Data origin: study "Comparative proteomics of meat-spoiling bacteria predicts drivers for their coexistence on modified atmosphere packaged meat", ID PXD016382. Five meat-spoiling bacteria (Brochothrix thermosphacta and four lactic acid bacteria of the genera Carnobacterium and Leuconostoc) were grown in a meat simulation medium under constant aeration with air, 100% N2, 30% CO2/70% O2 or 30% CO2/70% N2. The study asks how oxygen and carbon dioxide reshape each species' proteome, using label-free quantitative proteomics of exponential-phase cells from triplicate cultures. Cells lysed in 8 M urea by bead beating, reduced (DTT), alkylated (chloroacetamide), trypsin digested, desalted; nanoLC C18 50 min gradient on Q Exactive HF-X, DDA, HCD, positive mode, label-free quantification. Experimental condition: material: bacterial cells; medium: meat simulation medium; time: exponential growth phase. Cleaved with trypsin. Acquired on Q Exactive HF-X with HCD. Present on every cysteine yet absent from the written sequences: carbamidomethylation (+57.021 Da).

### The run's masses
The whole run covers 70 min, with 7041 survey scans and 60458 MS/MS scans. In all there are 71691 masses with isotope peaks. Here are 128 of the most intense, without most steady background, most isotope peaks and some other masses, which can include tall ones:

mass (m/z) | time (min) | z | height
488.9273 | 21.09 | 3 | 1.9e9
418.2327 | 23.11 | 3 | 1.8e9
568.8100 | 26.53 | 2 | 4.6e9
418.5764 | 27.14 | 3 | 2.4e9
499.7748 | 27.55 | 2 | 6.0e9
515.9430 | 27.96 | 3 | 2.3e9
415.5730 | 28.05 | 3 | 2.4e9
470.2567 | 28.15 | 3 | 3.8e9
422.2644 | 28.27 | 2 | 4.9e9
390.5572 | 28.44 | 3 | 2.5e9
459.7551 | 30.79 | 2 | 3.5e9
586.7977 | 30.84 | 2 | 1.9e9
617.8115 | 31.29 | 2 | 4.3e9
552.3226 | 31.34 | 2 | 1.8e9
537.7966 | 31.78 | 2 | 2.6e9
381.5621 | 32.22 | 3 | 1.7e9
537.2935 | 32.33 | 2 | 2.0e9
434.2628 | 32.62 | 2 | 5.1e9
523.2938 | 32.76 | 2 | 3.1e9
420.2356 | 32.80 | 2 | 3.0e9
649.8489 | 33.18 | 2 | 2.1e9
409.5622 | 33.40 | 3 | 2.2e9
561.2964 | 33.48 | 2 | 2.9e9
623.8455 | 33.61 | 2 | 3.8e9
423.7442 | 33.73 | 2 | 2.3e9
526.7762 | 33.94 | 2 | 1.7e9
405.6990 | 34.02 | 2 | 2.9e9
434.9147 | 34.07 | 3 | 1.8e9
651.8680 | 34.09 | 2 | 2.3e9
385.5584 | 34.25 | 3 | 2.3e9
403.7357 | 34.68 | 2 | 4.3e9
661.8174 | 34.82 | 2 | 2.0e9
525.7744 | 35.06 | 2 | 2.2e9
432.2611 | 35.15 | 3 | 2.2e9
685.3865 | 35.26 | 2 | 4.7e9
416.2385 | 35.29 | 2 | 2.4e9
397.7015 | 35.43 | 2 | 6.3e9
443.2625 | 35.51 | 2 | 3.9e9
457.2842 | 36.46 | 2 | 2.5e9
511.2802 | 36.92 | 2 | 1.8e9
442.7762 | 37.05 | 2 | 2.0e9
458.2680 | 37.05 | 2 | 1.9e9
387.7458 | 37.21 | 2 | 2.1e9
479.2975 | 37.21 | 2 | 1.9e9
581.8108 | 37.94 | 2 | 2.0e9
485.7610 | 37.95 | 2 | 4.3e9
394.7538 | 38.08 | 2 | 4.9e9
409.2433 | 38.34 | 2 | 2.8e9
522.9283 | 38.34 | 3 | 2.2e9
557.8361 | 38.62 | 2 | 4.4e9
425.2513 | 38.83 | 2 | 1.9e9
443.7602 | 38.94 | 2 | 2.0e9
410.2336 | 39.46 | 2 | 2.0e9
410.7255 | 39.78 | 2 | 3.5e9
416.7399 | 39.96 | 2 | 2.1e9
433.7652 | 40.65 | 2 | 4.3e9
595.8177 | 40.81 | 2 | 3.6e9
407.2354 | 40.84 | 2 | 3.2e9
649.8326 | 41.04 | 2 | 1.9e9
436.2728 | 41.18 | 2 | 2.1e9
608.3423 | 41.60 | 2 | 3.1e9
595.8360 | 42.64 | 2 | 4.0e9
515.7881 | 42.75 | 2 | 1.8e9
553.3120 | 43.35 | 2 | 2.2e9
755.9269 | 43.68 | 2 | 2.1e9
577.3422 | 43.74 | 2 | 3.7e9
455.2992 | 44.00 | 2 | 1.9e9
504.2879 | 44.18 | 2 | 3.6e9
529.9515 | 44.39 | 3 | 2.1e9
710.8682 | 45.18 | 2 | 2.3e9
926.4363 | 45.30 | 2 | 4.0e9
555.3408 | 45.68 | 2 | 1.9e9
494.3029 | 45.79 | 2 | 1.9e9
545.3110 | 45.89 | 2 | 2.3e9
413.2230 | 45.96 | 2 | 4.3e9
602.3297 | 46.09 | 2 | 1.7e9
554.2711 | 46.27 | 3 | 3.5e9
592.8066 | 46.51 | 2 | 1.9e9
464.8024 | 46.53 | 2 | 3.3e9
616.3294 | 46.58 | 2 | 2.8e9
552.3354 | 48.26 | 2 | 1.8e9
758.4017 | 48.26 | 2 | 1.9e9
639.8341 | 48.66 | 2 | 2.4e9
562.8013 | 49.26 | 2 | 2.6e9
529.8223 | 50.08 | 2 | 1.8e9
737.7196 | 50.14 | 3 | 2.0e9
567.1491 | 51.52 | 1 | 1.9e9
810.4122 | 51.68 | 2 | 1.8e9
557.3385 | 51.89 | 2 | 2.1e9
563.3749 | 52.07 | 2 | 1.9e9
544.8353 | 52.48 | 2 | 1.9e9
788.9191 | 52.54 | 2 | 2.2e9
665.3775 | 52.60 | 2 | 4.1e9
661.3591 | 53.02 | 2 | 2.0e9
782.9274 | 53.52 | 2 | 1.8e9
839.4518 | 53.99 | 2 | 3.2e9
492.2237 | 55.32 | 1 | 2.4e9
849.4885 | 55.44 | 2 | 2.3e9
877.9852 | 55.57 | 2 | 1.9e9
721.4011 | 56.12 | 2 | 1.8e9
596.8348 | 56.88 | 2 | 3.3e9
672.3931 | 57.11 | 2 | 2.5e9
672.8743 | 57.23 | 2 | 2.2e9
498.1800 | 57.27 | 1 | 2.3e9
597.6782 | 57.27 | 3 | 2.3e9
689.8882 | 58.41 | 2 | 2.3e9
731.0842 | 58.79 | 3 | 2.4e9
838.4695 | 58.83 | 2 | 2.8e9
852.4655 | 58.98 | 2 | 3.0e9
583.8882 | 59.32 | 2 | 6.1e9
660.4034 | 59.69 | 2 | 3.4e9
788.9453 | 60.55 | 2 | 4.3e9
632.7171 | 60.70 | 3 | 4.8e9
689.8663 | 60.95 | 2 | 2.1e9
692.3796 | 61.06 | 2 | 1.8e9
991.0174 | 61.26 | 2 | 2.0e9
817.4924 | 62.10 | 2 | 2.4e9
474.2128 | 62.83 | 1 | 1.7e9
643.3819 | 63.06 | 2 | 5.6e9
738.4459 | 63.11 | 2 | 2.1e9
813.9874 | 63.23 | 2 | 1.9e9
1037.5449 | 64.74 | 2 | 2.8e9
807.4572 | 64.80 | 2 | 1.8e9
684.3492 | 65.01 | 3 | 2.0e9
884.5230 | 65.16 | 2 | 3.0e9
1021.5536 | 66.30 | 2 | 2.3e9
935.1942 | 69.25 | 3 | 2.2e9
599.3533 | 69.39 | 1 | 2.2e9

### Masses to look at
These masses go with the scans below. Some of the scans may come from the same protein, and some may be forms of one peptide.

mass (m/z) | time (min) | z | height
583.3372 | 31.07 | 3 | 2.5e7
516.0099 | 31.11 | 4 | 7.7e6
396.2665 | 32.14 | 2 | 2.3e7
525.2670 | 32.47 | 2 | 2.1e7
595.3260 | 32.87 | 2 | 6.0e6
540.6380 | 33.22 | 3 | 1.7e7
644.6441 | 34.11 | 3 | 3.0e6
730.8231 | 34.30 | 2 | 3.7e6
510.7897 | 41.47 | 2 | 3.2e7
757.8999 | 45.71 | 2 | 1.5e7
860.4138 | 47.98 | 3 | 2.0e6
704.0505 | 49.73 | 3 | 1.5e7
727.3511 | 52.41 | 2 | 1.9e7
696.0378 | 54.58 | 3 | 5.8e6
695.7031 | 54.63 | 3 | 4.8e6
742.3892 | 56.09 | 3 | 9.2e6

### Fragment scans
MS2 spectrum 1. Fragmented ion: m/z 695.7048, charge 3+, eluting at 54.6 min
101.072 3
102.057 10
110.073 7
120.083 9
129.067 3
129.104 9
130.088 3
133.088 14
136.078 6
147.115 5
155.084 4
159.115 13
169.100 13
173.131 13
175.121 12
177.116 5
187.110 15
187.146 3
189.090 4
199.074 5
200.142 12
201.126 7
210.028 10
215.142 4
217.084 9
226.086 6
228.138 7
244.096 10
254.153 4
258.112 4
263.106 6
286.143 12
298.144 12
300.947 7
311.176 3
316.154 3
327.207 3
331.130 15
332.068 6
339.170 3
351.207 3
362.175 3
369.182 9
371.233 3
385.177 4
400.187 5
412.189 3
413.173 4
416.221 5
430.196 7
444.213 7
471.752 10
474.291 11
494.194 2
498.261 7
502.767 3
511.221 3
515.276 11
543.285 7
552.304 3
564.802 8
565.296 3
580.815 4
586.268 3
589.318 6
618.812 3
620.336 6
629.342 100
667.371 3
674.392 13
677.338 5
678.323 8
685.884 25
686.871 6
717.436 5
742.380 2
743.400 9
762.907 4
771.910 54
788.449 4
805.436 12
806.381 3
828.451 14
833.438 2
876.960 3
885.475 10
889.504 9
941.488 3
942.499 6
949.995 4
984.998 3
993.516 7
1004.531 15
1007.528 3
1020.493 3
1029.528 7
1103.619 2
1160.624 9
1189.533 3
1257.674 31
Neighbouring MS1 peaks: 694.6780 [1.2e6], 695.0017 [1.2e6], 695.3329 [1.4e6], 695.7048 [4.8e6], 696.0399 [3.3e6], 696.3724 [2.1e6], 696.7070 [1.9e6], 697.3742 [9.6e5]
First choice: VSENLGDLPGVDTAKDWIR
Estimated confidence: 99%
Protein: Penicillin-binding protein 2 (CNY62_01915, A0A291C174)
Identified fragments: 102.06 (immonium E), 155.08 (internal PG), 159.12 (a2), 169.10 (b2-H2O), 175.12 (y1), 187.11 (b2), 189.09 (internal SE-CO), 199.07 (internal SE-H2O), 200.14 (internal AK), 217.08 (internal SE), 226.09 (internal EN-H2O), 228.14 (internal NL), 244.10 (internal EN), 254.15 (internal PGV), 286.14 (internal LGD), 298.14 (b3-H2O), 316.15 (b3), 331.13 (internal SEN), 369.18 (internal PGVD), 400.19 (internal NLGD), 412.19 (b4-H2O), 413.17 (b4-NH3), 416.22 (internal DTAK), 430.20 (b4), 444.21 (internal SENL), 474.29 (y3), 502.77 (y8++), 543.29 (b5), 552.30 (y9++), 580.82 (y10++), 589.32 (y4), 620.34 (y11-H2O++), 629.34 (y11++), 685.88 (y12++), 743.40 (y13++), 762.91 (y14-H2O++), 771.91 (y14++), 788.45 (y6), 828.45 (y15++), 876.96 (y16-NH3++), 885.48 (y16++), 889.50 (y7), 941.49 (y17-NH3++), 950.00 (y17++), 985.00 (y18-NH3++), 993.52 (y18++), 1004.53 (y8), 1160.62 (y10), 1257.67 (y11)

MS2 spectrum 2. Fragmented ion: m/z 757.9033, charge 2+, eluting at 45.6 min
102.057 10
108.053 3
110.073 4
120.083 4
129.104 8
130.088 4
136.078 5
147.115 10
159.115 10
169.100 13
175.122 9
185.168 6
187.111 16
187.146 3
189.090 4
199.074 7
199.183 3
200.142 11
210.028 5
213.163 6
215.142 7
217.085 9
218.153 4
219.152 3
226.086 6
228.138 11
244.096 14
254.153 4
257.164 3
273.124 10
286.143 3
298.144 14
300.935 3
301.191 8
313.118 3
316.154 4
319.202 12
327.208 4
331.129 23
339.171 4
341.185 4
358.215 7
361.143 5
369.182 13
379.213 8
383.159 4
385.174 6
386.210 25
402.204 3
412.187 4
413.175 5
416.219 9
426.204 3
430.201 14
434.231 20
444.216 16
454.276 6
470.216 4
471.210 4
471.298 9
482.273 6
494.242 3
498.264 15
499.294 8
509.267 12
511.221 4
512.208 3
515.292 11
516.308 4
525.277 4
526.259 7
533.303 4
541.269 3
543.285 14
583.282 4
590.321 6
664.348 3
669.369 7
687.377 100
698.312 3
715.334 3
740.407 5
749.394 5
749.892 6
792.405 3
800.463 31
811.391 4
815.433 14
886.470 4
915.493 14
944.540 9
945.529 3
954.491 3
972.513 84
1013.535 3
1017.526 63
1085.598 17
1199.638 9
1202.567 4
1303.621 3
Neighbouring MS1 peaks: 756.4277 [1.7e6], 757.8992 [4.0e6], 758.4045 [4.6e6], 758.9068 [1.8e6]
Against scan 1, the neutral mass is about 570.30 Da lighter. Recurring here: scan 1's b2, b3, b4 and b5. Moved by the same mass: that scan's y6 to 218.15 (y2 here), y7 to 319.20 (y3 here), y8 to 434.23 (y4 here), y10 to 590.32 (y6 here), y11 to 687.38 (y7 here).
First choice: VSENLGDLPGVDTAK
Estimated confidence: 99%
Protein: Penicillin-binding protein 2 (CNY62_01915, A0A291C174)
Identified fragments: 102.06 (immonium E), 129.10 (y1-H2O), 130.09 (y1-NH3), 147.12 (y1), 159.12 (a2), 169.10 (b2-H2O), 187.11 (b2), 189.09 (internal SE-CO), 199.07 (internal SE-H2O), 200.14 (y2-H2O), 217.09 (internal SE), 218.15 (y2), 226.09 (internal EN-H2O), 228.14 (internal NL), 244.10 (internal EN), 254.15 (internal PGV), 286.14 (internal LGD), 298.14 (b3-H2O), 301.19 (y3-H2O), 313.12 (internal SEN-H2O), 316.15 (b3), 319.20 (y3), 331.13 (internal SEN), 369.18 (internal PGVD), 402.20 (a4), 412.19 (b4-H2O), 413.18 (b4-NH3), 416.22 (y4-H2O), 430.20 (b4), 434.23 (y4), 444.22 (internal SENL), 515.29 (y5-H2O), 525.28 (b5-H2O), 526.26 (b5-NH3), 533.30 (y5), 541.27 (internal PGVDTA), 543.29 (b5), 583.28 (b6-NH3), 590.32 (y6), 669.37 (y7-H2O), 687.38 (y7), 698.31 (b7-NH3), 715.33 (b7), 800.46 (y8), 811.39 (b8-NH3), 915.49 (y9), 972.51 (y10), 1085.60 (y11), 1199.64 (y12)

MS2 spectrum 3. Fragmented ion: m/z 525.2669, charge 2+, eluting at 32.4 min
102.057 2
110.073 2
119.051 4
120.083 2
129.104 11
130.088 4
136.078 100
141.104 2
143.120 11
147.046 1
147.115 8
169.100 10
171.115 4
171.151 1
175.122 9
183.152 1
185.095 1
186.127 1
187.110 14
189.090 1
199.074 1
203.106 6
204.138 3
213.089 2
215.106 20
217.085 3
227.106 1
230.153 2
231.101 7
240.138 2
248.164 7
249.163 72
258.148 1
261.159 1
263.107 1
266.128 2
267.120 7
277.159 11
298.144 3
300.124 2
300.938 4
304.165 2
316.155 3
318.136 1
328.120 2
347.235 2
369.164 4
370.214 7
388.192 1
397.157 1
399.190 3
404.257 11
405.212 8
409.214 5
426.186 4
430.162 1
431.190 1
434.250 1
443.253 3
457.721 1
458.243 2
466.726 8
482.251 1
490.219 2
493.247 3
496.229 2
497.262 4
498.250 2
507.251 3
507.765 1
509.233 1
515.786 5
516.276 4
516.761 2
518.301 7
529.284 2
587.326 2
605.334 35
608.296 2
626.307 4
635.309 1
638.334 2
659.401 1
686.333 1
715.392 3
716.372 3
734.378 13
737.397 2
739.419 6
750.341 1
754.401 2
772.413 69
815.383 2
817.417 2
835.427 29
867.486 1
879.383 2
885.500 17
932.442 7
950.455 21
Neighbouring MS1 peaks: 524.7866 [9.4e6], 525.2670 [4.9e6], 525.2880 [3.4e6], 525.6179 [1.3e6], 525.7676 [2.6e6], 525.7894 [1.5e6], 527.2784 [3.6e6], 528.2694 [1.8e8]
First choice: VDTESLTER
Estimated confidence: 99%
Protein: Penicillin-binding protein 2 (CNY62_01915, A0A291C174)
Identified fragments: 102.06 (immonium E), 175.12 (y1), 187.11 (a2), 215.11 (b2), 298.14 (b3-H2O), 300.12 (internal TES-H2O), 304.17 (y2), 316.16 (b3), 318.14 (internal TES), 388.19 (y3-NH3), 405.21 (y3), 409.21 (y7-H2O++), 466.73 (y8-H2O++), 518.30 (y4), 587.33 (y5-H2O), 605.33 (y5), 716.37 (y6-H2O), 734.38 (y6), 817.42 (y7-H2O), 835.43 (y7), 932.44 (y8-H2O), 950.46 (y8)
Another precursor seems to contribute: AAPAPIAPGER/2 at m/z 525.30, with 240.14 (b3), 458.24 (y4), 529.28 (y5), 739.42 (y7)

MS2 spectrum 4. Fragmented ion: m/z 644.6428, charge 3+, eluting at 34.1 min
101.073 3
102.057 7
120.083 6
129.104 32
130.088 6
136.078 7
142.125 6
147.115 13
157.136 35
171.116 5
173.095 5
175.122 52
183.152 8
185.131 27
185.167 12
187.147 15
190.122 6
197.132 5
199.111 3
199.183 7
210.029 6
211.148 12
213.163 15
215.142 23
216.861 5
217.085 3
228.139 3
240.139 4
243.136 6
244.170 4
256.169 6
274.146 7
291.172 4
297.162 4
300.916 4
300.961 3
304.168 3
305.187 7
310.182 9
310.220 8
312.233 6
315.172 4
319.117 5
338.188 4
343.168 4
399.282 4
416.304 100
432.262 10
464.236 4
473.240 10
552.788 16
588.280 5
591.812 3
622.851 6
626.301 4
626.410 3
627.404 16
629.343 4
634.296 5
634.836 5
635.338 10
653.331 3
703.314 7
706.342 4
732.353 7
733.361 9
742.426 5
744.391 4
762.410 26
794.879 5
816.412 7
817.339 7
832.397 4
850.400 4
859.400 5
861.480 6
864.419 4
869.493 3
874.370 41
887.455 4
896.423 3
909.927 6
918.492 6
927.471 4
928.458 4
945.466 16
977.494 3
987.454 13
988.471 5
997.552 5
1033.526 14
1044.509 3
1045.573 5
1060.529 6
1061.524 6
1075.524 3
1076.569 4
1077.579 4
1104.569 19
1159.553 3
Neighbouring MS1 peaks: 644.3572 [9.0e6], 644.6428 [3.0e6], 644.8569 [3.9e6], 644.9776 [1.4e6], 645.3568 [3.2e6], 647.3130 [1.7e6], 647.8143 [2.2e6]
First choice: LTEKEQSEIGNDDYYK
Estimated confidence: 99%
Protein: Penicillin-binding protein 2 (CNY62_01915, A0A291C174)
Identified fragments: 101.07 (immonium Q), 102.06 (immonium E), 129.10 (y1-H2O), 130.09 (y1-NH3), 136.08 (immonium Y), 147.12 (y1), 187.15 (a2), 197.13 (b2-H2O), 215.14 (b2), 310.18 (y2), 464.24 (b8-H2O++), 473.24 (y3), 588.28 (y4), 794.88 (y13++), 816.41 (b7), 817.34 (y6), 859.40 (y14++), 874.37 (y7), 909.93 (y15++), 945.47 (b8), 987.45 (y8)

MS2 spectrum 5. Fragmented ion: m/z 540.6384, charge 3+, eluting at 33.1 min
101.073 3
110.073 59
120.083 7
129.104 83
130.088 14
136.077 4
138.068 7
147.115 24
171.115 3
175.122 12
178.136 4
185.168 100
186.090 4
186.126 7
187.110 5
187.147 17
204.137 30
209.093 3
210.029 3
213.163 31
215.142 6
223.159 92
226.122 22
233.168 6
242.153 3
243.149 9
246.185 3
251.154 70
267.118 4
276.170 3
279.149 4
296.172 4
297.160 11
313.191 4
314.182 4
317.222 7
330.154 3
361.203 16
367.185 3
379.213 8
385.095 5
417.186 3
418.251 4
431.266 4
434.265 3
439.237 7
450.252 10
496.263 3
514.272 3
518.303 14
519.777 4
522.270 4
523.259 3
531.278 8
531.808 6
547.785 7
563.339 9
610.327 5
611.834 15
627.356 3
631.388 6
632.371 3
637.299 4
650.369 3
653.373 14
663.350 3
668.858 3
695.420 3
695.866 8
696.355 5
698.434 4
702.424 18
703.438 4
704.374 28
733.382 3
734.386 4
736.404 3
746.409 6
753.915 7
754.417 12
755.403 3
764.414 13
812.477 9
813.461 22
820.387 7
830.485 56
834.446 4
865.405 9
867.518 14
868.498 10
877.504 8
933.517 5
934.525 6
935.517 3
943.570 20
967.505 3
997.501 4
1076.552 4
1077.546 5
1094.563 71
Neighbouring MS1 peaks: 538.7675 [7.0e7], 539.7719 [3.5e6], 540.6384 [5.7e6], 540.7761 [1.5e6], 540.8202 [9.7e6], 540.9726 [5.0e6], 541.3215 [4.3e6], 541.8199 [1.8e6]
First choice: LVANKPENTITYTR
Estimated confidence: 99%
Protein: Penicillin-binding protein 2 (CNY62_01915, A0A291C174)
Identified fragments: 136.08 (immonium Y), 175.12 (y1), 185.17 (a2), 213.16 (b2), 276.17 (y2), 439.24 (y3), 522.27 (y4-H2O), 523.26 (y4-NH3), 531.81 (b10-H2O++), 547.79 (y9++), 611.83 (y10++), 653.37 (y5), 668.86 (y11++), 695.87 (y12-NH3++), 704.37 (y12++), 736.40 (y6-H2O), 753.92 (y13++), 754.42 (y6), 997.50 (y8), 1076.55 (y9-H2O), 1077.55 (y9-NH3), 1094.56 (y9)
Another precursor seems to contribute: HIQAISNLGK/2 at m/z 540.82, with 147.12 (y1), 204.14 (y2), 251.15 (b2), 317.22 (y3), 379.21 (b3), 431.27 (y4), 450.25 (b4), 518.30 (y5), 563.34 (b5), 631.39 (y6), 650.37 (b6), 702.42 (y7), 764.41 (b7), 830.49 (y8), 877.50 (b8), 934.53 (b9), 943.57 (y9)

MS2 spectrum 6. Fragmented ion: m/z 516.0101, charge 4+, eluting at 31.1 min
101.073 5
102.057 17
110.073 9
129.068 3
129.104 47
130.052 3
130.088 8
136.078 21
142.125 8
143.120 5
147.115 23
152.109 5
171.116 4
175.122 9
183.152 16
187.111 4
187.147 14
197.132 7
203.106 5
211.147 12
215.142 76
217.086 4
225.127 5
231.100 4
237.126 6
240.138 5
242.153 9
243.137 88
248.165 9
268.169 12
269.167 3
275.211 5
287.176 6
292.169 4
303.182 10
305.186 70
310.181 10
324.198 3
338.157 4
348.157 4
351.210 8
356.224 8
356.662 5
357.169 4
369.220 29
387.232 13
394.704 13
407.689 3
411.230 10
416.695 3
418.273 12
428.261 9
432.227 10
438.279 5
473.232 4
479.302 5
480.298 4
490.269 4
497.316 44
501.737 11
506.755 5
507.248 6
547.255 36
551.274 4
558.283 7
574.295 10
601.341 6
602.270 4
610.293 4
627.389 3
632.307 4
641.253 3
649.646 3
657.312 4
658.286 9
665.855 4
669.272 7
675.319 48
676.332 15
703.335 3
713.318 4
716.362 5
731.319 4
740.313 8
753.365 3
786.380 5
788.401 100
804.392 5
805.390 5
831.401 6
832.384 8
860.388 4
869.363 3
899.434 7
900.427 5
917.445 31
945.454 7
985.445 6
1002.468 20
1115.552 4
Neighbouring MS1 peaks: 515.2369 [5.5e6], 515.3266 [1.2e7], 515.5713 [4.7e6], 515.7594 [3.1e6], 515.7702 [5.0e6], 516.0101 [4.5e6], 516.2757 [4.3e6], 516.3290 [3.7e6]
First choice: LTEKEQSEIGNDDYYKK via the M+1 peak
Estimated confidence: 99%
Protein: Penicillin-binding protein 2 (CNY62_01915, A0A291C174)
Identified fragments: 101.07 (immonium Q), 102.06 (immonium E), 129.10 (y1-H2O), 130.09 (y1-NH3), 136.08 (immonium Y), 147.12 (y1), 187.15 (a2), 197.13 (b2-H2O), 215.14 (b2), 275.21 (y2), 407.69 (y6-NH3++), 438.28 (y3), 473.23 (b8++), 501.74 (y8++), 558.28 (b10++), 601.34 (y4), 649.65 (y16+++), 657.31 (y11-H2O++), 716.36 (y5), 831.40 (y6), 945.45 (b8), 985.45 (y8-NH3), 1002.47 (y8)

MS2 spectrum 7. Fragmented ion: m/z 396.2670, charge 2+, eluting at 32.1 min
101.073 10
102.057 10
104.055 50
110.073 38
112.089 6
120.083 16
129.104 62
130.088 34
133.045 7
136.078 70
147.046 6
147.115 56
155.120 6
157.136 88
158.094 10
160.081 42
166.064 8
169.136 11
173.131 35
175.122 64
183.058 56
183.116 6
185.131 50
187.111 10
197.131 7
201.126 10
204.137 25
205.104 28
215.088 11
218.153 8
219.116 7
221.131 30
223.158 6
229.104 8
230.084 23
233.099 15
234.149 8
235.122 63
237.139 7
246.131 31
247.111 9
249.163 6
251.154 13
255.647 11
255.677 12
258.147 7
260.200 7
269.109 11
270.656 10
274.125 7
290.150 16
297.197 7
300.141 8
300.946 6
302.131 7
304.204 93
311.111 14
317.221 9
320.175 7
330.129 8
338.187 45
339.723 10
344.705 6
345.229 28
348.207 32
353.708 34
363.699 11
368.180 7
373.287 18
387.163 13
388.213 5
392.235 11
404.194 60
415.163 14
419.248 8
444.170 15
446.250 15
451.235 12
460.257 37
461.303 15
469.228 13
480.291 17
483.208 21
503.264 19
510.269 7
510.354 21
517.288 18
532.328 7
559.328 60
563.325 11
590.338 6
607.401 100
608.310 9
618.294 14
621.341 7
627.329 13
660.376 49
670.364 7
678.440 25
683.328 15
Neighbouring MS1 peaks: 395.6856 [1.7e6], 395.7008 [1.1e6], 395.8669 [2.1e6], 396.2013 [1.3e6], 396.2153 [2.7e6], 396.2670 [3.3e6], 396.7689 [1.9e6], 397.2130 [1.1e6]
First choice: IAPHILK
Estimated confidence: 99%
Protein: Penicillin-binding protein 2 (CNY62_01915, A0A291C174)
Identified fragments: 110.07 (immonium H), 129.10 (y1-H2O), 130.09 (y1-NH3), 147.12 (y1), 157.14 (a2), 185.13 (b2), 255.68 (y4++), 260.20 (y2), 304.20 (y5++), 339.72 (y6++), 348.21 (internal PHI), 373.29 (y3), 419.25 (b4), 532.33 (b5), 607.40 (y5), 678.44 (y6)
Another precursor seems to contribute: TVHMVDVNDR/3 at m/z 395.87, with 175.12 (y1), 201.13 (b2), 290.15 (y2), 338.19 (b3), 404.19 (y3), 469.23 (b4), 503.26 (y4), 618.29 (y5), 683.33 (b6)

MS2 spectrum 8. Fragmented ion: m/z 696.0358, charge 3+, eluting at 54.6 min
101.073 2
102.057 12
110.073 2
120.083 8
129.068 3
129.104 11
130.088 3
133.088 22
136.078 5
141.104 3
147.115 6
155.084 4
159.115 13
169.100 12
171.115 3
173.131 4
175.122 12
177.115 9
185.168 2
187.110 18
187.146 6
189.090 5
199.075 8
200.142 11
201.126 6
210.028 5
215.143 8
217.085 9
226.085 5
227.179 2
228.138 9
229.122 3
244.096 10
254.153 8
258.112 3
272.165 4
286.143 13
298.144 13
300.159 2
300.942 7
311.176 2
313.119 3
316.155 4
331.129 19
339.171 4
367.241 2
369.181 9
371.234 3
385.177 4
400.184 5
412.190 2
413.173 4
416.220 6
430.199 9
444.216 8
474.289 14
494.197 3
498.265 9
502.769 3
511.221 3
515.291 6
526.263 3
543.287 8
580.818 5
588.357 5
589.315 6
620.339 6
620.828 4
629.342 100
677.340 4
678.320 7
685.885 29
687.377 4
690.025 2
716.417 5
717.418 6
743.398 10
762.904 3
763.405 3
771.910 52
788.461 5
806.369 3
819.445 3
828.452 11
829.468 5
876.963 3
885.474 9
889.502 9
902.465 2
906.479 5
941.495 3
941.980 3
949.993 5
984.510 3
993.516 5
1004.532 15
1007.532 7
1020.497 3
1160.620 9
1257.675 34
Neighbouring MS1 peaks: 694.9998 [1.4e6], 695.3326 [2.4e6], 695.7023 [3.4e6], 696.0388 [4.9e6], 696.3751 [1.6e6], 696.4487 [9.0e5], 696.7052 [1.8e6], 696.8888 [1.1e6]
First choice: VSENLGDLPGVDTAKDWIR via the M+1 peak
Estimated confidence: 99%
Protein: Penicillin-binding protein 2 (CNY62_01915, A0A291C174)
Identified fragments: 102.06 (immonium E), 155.08 (internal PG), 159.12 (a2), 169.10 (b2-H2O), 171.12 (internal LG), 175.12 (y1), 187.11 (b2), 189.09 (internal SE-CO), 199.08 (internal SE-H2O), 200.14 (internal AK), 201.13 (internal DL-CO), 217.09 (internal SE), 226.09 (internal EN-H2O), 228.14 (internal NL), 229.12 (internal DL), 244.10 (internal EN), 254.15 (internal PGV), 286.14 (internal LGD), 298.14 (b3-H2O), 313.12 (internal SEN-H2O), 316.16 (b3), 331.13 (internal SEN), 367.24 (internal LPGV), 369.18 (internal PGVD), 412.19 (b4-H2O), 413.17 (b4-NH3), 416.22 (internal DTAK), 430.20 (b4), 444.22 (internal SENL), 474.29 (y3), 502.77 (y8++), 515.29 (a5), 526.26 (b5-NH3), 543.29 (b5), 580.82 (y10++), 589.32 (y4), 620.34 (y11-H2O++), 620.83 (y11-NH3++), 629.34 (y11++), 685.89 (y12++), 690.03 (parent-NH3+++), 717.42 (y5), 743.40 (y13++), 762.90 (y14-H2O++), 763.41 (y14-H2O++ isotope), 771.91 (y14++), 819.45 (y15-H2O++), 828.45 (y15++), 876.96 (y16-NH3++), 885.47 (y16++), 889.50 (y7), 949.99 (y17++), 984.51 (y18-H2O++), 993.52 (y18++), 1004.53 (y8), 1160.62 (y10), 1257.68 (y11)

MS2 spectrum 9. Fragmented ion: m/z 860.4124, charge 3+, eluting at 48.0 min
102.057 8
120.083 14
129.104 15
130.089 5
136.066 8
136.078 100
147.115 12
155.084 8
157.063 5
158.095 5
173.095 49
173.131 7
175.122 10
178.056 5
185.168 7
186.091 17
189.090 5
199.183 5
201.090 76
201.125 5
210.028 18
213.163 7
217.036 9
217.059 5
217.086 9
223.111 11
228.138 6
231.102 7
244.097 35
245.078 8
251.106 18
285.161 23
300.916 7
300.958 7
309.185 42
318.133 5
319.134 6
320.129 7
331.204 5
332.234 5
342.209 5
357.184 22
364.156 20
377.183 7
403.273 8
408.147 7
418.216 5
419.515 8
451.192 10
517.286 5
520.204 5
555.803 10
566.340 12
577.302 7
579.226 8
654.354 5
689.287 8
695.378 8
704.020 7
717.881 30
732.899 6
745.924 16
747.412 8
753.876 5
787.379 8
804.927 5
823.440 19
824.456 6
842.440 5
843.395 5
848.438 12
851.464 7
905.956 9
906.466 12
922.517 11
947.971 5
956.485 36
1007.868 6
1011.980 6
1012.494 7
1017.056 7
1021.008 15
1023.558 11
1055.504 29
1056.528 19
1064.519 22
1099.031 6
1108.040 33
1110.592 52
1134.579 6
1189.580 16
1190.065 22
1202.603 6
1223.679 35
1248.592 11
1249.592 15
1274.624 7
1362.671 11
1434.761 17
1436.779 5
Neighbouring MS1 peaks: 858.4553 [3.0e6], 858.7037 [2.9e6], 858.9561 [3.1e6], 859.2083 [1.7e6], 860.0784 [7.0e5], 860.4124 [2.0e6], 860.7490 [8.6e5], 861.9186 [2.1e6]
First choice: AEYSSETDSDGNVISTVQEYAGKK via the M+1 peak
Estimated confidence: 99%
Protein: Penicillin-binding protein 2 (CNY62_01915, A0A291C174)
Identified fragments: 102.06 (immonium E), 129.10 (y1-H2O), 130.09 (y1-NH3), 136.08 (immonium Y), 147.12 (y1), 173.10 (a2), 173.13 (internal IS-CO), 185.17 (internal VI-CO), 189.09 (internal ST), 201.09 (b2), 201.13 (internal IS), 213.16 (internal VI), 217.09 (internal SE), 223.11 (internal YS-CO), 228.14 (internal VQ), 231.10 (internal ET), 251.11 (internal YS), 318.13 (internal SET), 332.23 (y3), 357.18 (internal VQE), 364.16 (b3), 403.27 (y4), 451.19 (b4), 520.20 (b5-H2O), 555.80 (y10++), 566.34 (y5), 695.38 (y6), 747.41 (y14++), 804.93 (y15++), 823.44 (y7), 848.44 (y16++), 905.96 (y17++), 906.47 (y17++ isotope), 922.52 (y8), 947.97 (y18-NH3++), 956.49 (y18++), 1012.49 (y19-NH3++), 1021.01 (y19++), 1023.56 (y9), 1055.50 (y20-H2O++), 1064.52 (y20++), 1099.03 (y21-H2O++), 1108.04 (y21++), 1110.59 (y10), 1189.58 (y22++), 1223.68 (y11), 1436.78 (y13)

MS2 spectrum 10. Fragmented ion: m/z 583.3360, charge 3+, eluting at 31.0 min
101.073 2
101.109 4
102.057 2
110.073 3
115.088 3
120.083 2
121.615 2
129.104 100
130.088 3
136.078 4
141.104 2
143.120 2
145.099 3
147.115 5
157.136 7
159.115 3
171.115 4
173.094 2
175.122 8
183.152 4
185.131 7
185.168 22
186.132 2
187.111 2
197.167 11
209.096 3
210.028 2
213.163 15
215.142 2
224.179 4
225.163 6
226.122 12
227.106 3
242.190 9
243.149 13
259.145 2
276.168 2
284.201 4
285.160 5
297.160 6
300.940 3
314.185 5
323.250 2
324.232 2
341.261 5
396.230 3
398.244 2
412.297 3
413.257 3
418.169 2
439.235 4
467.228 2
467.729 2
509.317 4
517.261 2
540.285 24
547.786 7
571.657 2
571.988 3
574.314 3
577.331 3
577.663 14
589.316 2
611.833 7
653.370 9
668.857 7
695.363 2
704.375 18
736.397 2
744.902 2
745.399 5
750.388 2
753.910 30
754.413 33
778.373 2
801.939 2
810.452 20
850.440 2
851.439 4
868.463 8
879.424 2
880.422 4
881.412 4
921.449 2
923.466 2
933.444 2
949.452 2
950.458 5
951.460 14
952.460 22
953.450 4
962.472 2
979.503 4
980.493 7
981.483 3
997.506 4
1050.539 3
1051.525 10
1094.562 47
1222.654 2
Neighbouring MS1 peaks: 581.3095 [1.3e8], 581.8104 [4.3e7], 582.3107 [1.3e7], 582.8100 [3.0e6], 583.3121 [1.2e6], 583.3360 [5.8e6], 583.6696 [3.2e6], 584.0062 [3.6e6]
Compared with scan 5, the neutral mass is about 128.09 Da heavier. Shared peaks include that scan's y6, y8, y9, y9++, y10++, y11++, y12++ and y13++. Moved by the same mass: scan 5's b2 to 341.26 (b3 here).
First choice: KLVANKPENTITYTR
Estimated confidence: 99%
Protein: Penicillin-binding protein 2 (CNY62_01915, A0A291C174)
Identified fragments: 101.11 (a1), 102.06 (immonium E), 136.08 (immonium Y), 143.12 (internal VA-CO), 171.12 (internal VA), 175.12 (y1), 185.17 (internal LV-CO), 209.10 (internal PE-H2O), 213.16 (internal LV), 215.14 (internal TI), 224.18 (b2-H2O), 225.16 (b2-NH3), 227.11 (internal PE), 242.19 (b2), 243.15 (internal NK), 259.15 (y2-NH3), 276.17 (y2), 284.20 (internal LVA), 285.16 (internal VAN), 314.19 (internal ANK), 323.25 (b3-H2O), 324.23 (b3-NH3), 341.26 (b3), 398.24 (internal LVAN), 412.30 (b4), 413.26 (internal VANK), 439.24 (y3), 509.32 (b5-NH3), 540.29 (y4), 547.79 (y9++), 577.33 (parent-H2O+++), 577.66 (parent-NH3+++), 611.83 (y10++), 653.37 (y5), 668.86 (y11++), 695.36 (y12-H2O++), 704.38 (y12++), 744.90 (y13-H2O++), 745.40 (y13-NH3++), 753.91 (y13++), 754.41 (y6), 801.94 (y14-NH3++), 810.45 (y14++), 851.44 (y7-NH3), 868.46 (y7), 979.50 (y8-H2O), 980.49 (y8-NH3), 997.51 (y8), 1094.56 (y9), 1222.65 (y10)

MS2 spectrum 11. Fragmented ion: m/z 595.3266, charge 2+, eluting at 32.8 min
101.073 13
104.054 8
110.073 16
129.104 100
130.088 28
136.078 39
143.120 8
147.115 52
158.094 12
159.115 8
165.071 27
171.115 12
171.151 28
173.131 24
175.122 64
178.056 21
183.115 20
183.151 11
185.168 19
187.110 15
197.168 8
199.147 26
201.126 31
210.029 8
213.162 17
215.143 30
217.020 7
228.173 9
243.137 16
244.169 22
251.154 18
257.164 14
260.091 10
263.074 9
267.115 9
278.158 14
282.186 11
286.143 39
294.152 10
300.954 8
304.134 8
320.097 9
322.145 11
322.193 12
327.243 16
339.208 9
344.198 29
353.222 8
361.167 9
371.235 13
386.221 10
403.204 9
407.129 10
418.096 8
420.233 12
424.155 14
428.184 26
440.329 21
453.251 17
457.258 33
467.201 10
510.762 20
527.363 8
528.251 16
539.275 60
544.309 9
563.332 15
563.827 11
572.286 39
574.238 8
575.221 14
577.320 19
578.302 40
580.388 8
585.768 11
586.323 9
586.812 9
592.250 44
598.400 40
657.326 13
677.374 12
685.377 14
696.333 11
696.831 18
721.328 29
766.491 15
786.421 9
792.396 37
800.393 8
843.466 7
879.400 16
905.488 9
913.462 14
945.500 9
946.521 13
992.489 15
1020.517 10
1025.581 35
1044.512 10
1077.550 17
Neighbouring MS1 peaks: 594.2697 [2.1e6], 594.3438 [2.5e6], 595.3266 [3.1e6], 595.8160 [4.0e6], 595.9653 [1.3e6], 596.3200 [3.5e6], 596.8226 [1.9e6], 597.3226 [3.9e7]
First choice: no confident match

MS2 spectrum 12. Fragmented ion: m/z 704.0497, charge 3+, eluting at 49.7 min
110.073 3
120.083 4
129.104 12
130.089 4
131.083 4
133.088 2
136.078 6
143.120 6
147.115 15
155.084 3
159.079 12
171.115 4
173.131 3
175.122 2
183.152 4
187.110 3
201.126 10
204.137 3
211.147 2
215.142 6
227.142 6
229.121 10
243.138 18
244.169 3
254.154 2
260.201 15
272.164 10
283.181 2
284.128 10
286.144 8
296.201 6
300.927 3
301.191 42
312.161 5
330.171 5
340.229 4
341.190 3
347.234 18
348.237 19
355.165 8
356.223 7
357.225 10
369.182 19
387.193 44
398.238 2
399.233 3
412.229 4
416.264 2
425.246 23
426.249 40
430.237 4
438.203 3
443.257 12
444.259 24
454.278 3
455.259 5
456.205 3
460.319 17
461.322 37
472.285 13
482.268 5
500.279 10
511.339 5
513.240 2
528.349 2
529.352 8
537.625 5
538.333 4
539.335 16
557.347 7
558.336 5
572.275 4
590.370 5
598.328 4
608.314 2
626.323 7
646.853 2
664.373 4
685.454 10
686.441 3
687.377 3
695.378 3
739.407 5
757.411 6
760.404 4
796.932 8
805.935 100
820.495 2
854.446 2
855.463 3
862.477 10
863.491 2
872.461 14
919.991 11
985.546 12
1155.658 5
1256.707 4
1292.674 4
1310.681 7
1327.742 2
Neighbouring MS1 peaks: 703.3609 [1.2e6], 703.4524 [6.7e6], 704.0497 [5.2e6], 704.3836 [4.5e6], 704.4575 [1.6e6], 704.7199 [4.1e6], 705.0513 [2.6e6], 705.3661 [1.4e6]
First choice: TGIDLPGEATGIIGQEKEPGK
Estimated confidence: 99%
Protein: Penicillin-binding protein 2 (CNY62_01915, A0A291C174)
Identified fragments: 129.10 (y1-H2O), 130.09 (y1-NH3), 131.08 (a2), 143.12 (internal GI-CO), 147.12 (y1), 155.08 (internal PG), 159.08 (b2), 171.12 (internal GI), 183.15 (internal LP-CO), 187.11 (y2-NH3), 201.13 (internal ID-CO), 204.14 (y2), 211.15 (internal LP), 229.12 (internal ID), 244.17 (a3), 254.15 (b3-H2O), 272.16 (b3), 283.18 (y3-H2O), 284.13 (internal PGE), 286.14 (internal GID), 301.19 (y3), 355.17 (internal PGEA), 369.18 (b4-H2O), 387.19 (b4), 412.23 (y4-H2O), 430.24 (y4), 472.29 (a5), 482.27 (b5-H2O), 500.28 (b5), 513.24 (internal PGEATG), 558.34 (y5), 664.37 (y13++), 687.38 (y6), 757.41 (y15++), 796.93 (y16-H2O++), 805.94 (y16++), 854.45 (y8-H2O), 862.48 (y17++), 872.46 (y8), 919.99 (y18++), 985.55 (y9), 1155.66 (y11), 1256.71 (y12), 1327.74 (y13)

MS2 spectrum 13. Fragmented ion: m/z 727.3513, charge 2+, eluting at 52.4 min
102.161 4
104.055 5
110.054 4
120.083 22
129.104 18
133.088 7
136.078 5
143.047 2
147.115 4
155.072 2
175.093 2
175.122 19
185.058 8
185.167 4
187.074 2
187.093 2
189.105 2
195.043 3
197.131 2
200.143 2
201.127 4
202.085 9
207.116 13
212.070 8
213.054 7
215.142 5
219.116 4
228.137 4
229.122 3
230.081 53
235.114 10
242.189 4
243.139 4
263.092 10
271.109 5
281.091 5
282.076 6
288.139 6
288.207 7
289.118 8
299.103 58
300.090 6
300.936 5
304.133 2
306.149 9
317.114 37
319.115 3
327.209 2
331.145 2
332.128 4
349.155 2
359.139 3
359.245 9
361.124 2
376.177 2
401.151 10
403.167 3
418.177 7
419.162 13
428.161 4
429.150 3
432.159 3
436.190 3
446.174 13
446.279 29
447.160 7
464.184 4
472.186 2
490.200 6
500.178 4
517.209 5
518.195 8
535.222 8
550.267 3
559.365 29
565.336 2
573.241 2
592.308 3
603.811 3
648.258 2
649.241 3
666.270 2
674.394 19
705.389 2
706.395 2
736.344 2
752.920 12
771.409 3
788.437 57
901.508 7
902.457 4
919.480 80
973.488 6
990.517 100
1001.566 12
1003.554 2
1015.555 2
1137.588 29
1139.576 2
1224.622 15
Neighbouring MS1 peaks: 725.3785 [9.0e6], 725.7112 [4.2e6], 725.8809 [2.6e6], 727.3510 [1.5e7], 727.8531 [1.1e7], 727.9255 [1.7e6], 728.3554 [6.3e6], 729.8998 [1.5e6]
First choice: DNSFAMNDISALR
Estimated confidence: 99%
Protein: Penicillin-binding protein 2 (CNY62_01915, A0A291C174)
Identified fragments: 104.06 (immonium M), 120.08 (immonium F), 175.12 (y1), 201.13 (internal IS), 202.09 (a2), 212.07 (b2-H2O), 213.05 (b2-NH3), 219.12 (internal FA), 229.12 (internal DI), 230.08 (b2), 288.14 (internal SFA-H2O), 288.21 (y2), 289.12 (a3), 299.10 (b3-H2O), 300.09 (b3-NH3), 306.15 (internal SFA), 317.11 (b3), 331.15 (internal NSF-H2O), 349.16 (internal NSF), 359.25 (y3), 361.12 (internal MND), 432.16 (internal AMND), 436.19 (a4), 446.17 (b4-H2O), 446.28 (y4), 447.16 (b4-NH3), 464.18 (b4), 517.21 (b5-H2O), 518.20 (b5-NH3), 535.22 (b5), 559.37 (y5), 603.81 (y11-H2O++), 648.26 (b6-H2O), 649.24 (b6-NH3), 666.27 (b6), 674.39 (y6), 771.41 (y7-NH3), 788.44 (y7), 902.46 (y8-NH3), 919.48 (y8), 973.49 (y9-NH3), 990.52 (y9), 1137.59 (y10), 1224.62 (y11)
Another precursor seems to contribute: AGVVLNPGTSLDALK/2 at m/z 727.92, with 147.12 (y1), 228.14 (b3), 327.21 (b4), 901.51 (y9), 1015.56 (y10)

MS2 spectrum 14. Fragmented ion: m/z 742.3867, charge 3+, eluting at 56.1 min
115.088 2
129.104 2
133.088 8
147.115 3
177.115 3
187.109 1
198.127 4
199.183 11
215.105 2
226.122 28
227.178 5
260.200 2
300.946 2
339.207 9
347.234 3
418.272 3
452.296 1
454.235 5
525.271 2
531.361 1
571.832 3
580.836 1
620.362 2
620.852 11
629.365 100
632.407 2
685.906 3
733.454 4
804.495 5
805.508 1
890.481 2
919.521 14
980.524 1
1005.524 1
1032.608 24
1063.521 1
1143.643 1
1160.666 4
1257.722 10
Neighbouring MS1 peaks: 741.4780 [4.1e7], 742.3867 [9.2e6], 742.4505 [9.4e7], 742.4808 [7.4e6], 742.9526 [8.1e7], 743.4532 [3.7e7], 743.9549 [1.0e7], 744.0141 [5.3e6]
First choice: VDTESLTERDQIDYWILK via the M+1 peak
Estimated confidence: 60%
Other contenders: other - 40%
Protein: Penicillin-binding protein 2 (CNY62_01915, A0A291C174), if the peptide is right
Identified fragments: 129.10 (y1-H2O), 147.12 (y1), 187.11 (a2), 215.11 (b2), 260.20 (y2), 890.48 (y14++), 1005.52 (y16++)

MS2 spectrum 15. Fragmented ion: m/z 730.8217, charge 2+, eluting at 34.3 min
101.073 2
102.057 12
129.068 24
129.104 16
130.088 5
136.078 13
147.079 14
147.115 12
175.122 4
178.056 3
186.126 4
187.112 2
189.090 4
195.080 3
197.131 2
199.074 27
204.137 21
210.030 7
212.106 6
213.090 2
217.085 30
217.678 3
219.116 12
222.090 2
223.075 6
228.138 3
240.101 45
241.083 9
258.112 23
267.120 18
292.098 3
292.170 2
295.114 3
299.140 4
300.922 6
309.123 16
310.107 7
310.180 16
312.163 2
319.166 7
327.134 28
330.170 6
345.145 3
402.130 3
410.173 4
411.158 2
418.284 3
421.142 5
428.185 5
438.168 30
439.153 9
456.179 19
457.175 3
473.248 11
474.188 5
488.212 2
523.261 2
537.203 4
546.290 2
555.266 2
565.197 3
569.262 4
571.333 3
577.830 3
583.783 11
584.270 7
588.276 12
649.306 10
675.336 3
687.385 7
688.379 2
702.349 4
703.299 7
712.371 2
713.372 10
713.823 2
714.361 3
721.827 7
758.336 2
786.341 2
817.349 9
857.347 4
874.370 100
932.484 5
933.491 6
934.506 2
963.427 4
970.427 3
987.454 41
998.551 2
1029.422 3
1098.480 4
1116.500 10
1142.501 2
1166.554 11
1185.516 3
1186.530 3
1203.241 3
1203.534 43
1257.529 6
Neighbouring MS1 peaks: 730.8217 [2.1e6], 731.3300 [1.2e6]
Compared with scan 4, the neutral mass is about 471.28 Da lighter. The peaks in common include scan 4's y1, y2, y3, y4, y6, y7 and y8. Shifted by that mass: that scan's b8 to 474.19 (b4 here).
First choice: EQSEIGNDDYYK
Estimated confidence: 99%
Protein: Penicillin-binding protein 2 (CNY62_01915, A0A291C174)
Identified fragments: 101.07 (immonium Q), 102.06 (a1), 129.10 (y1-H2O), 130.09 (y1-NH3), 136.08 (immonium Y), 147.12 (y1), 189.09 (internal SE-CO), 199.07 (internal SE-H2O), 217.09 (internal SE), 240.10 (b2-H2O), 241.08 (b2-NH3), 258.11 (b2), 292.17 (y2-H2O), 310.18 (y2), 327.13 (b3-H2O), 330.17 (internal SEI), 345.15 (b3), 402.13 (internal GNDD), 456.18 (b4-H2O), 473.25 (y3), 474.19 (b4), 569.26 (b5-H2O), 588.28 (y4), 703.30 (y5), 758.34 (b7), 817.35 (y6), 857.35 (y7-NH3), 874.37 (y7), 970.43 (y8-NH3), 987.45 (y8), 1098.48 (y9-H2O), 1116.50 (y9), 1185.52 (y10-H2O), 1203.53 (y10)

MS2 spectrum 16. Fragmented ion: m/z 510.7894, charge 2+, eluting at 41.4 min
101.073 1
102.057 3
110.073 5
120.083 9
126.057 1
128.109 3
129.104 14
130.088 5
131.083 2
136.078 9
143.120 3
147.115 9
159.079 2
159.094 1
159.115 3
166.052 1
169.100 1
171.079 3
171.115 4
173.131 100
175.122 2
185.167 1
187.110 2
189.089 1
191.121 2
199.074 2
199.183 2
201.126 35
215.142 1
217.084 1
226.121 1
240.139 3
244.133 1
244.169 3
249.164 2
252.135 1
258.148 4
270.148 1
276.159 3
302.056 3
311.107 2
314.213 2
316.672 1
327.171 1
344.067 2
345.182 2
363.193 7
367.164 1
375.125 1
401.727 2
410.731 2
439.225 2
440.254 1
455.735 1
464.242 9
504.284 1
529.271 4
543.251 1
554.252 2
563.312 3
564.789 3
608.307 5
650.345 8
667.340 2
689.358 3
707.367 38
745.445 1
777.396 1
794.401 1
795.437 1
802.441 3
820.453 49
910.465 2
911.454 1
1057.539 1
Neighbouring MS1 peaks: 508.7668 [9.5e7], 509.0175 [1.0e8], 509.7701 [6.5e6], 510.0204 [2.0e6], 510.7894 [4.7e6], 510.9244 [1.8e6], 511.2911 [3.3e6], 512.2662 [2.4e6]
First choice: SILGSVTSEK
Estimated confidence: 99%
Protein: Penicillin-binding protein 2 (CNY62_01915, A0A291C174)
Identified fragments: 102.06 (immonium E), 129.10 (y1-H2O), 130.09 (y1-NH3), 143.12 (internal LG-CO), 147.12 (y1), 159.12 (internal SV-CO), 169.10 (internal SV-H2O), 171.08 (internal TS-H2O), 171.12 (internal LG), 173.13 (a2), 187.11 (internal SV), 189.09 (internal TS), 201.13 (b2), 226.12 (internal GSV-H2O), 244.13 (internal GSV), 258.15 (y2-H2O), 276.16 (y2), 314.21 (b3), 316.67 (y6-H2O++), 345.18 (y3-H2O), 363.19 (y3), 401.73 (y8-H2O++), 410.73 (y8++), 440.25 (b5-H2O), 464.24 (y4), 563.31 (y5), 650.35 (y6), 689.36 (y7-H2O), 707.37 (y7), 802.44 (y8-H2O), 820.45 (y8)
Another precursor seems to contribute: ESVSAFDKIDYEK/3 at m/z 510.92, with 217.08 (b2), 439.23 (y3), 554.25 (y4), 667.34 (y5), 795.44 (y6), 910.47 (y7), 1057.54 (y8)

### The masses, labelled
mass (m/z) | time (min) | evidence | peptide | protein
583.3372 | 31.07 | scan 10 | KLVANKPENTITYTR | Penicillin-binding protein 2 (A0A291C174)
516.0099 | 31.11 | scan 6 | LTEKEQSEIGNDDYYKK via the M+1 peak | Penicillin-binding protein 2 (A0A291C174)
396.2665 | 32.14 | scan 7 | IAPHILK | Penicillin-binding protein 2 (A0A291C174)
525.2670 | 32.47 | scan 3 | VDTESLTER | Penicillin-binding protein 2 (A0A291C174)
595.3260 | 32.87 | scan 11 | not assigned | -
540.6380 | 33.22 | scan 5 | LVANKPENTITYTR | Penicillin-binding protein 2 (A0A291C174)
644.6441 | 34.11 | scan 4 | LTEKEQSEIGNDDYYK | Penicillin-binding protein 2 (A0A291C174)
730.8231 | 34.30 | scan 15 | EQSEIGNDDYYK | Penicillin-binding protein 2 (A0A291C174)
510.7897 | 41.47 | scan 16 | SILGSVTSEK | Penicillin-binding protein 2 (A0A291C174)
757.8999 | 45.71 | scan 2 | VSENLGDLPGVDTAK | Penicillin-binding protein 2 (A0A291C174)
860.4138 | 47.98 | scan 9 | AEYSSETDSDGNVISTVQEYAGKK via the M+1 peak | Penicillin-binding protein 2 (A0A291C174)
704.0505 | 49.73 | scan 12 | TGIDLPGEATGIIGQEKEPGK | Penicillin-binding protein 2 (A0A291C174)
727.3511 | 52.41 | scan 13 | DNSFAMNDISALR | Penicillin-binding protein 2 (A0A291C174)
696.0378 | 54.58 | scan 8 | VSENLGDLPGVDTAKDWIR via the M+1 peak | Penicillin-binding protein 2 (A0A291C174)
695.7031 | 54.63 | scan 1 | VSENLGDLPGVDTAKDWIR | Penicillin-binding protein 2 (A0A291C174)
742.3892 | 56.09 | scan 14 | VDTESLTERDQIDYWILK via the M+1 peak (uncertain) | Penicillin-binding protein 2 (A0A291C174), if the peptide is right

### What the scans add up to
- Scans 1, 2, 3, 4, 5, 6, 7, 8, 9, 10, 12, 13, 15 and 16: 13 peptides of Penicillin-binding protein 2 (CNY62_01915, A0A291C174). These scans cover residues 73-87, 109-117, 137-153, 204-222, 232-241, 281-304, 425-437, 485-505 and 536-542 of its 708 residues. Scan 14 may belong here too.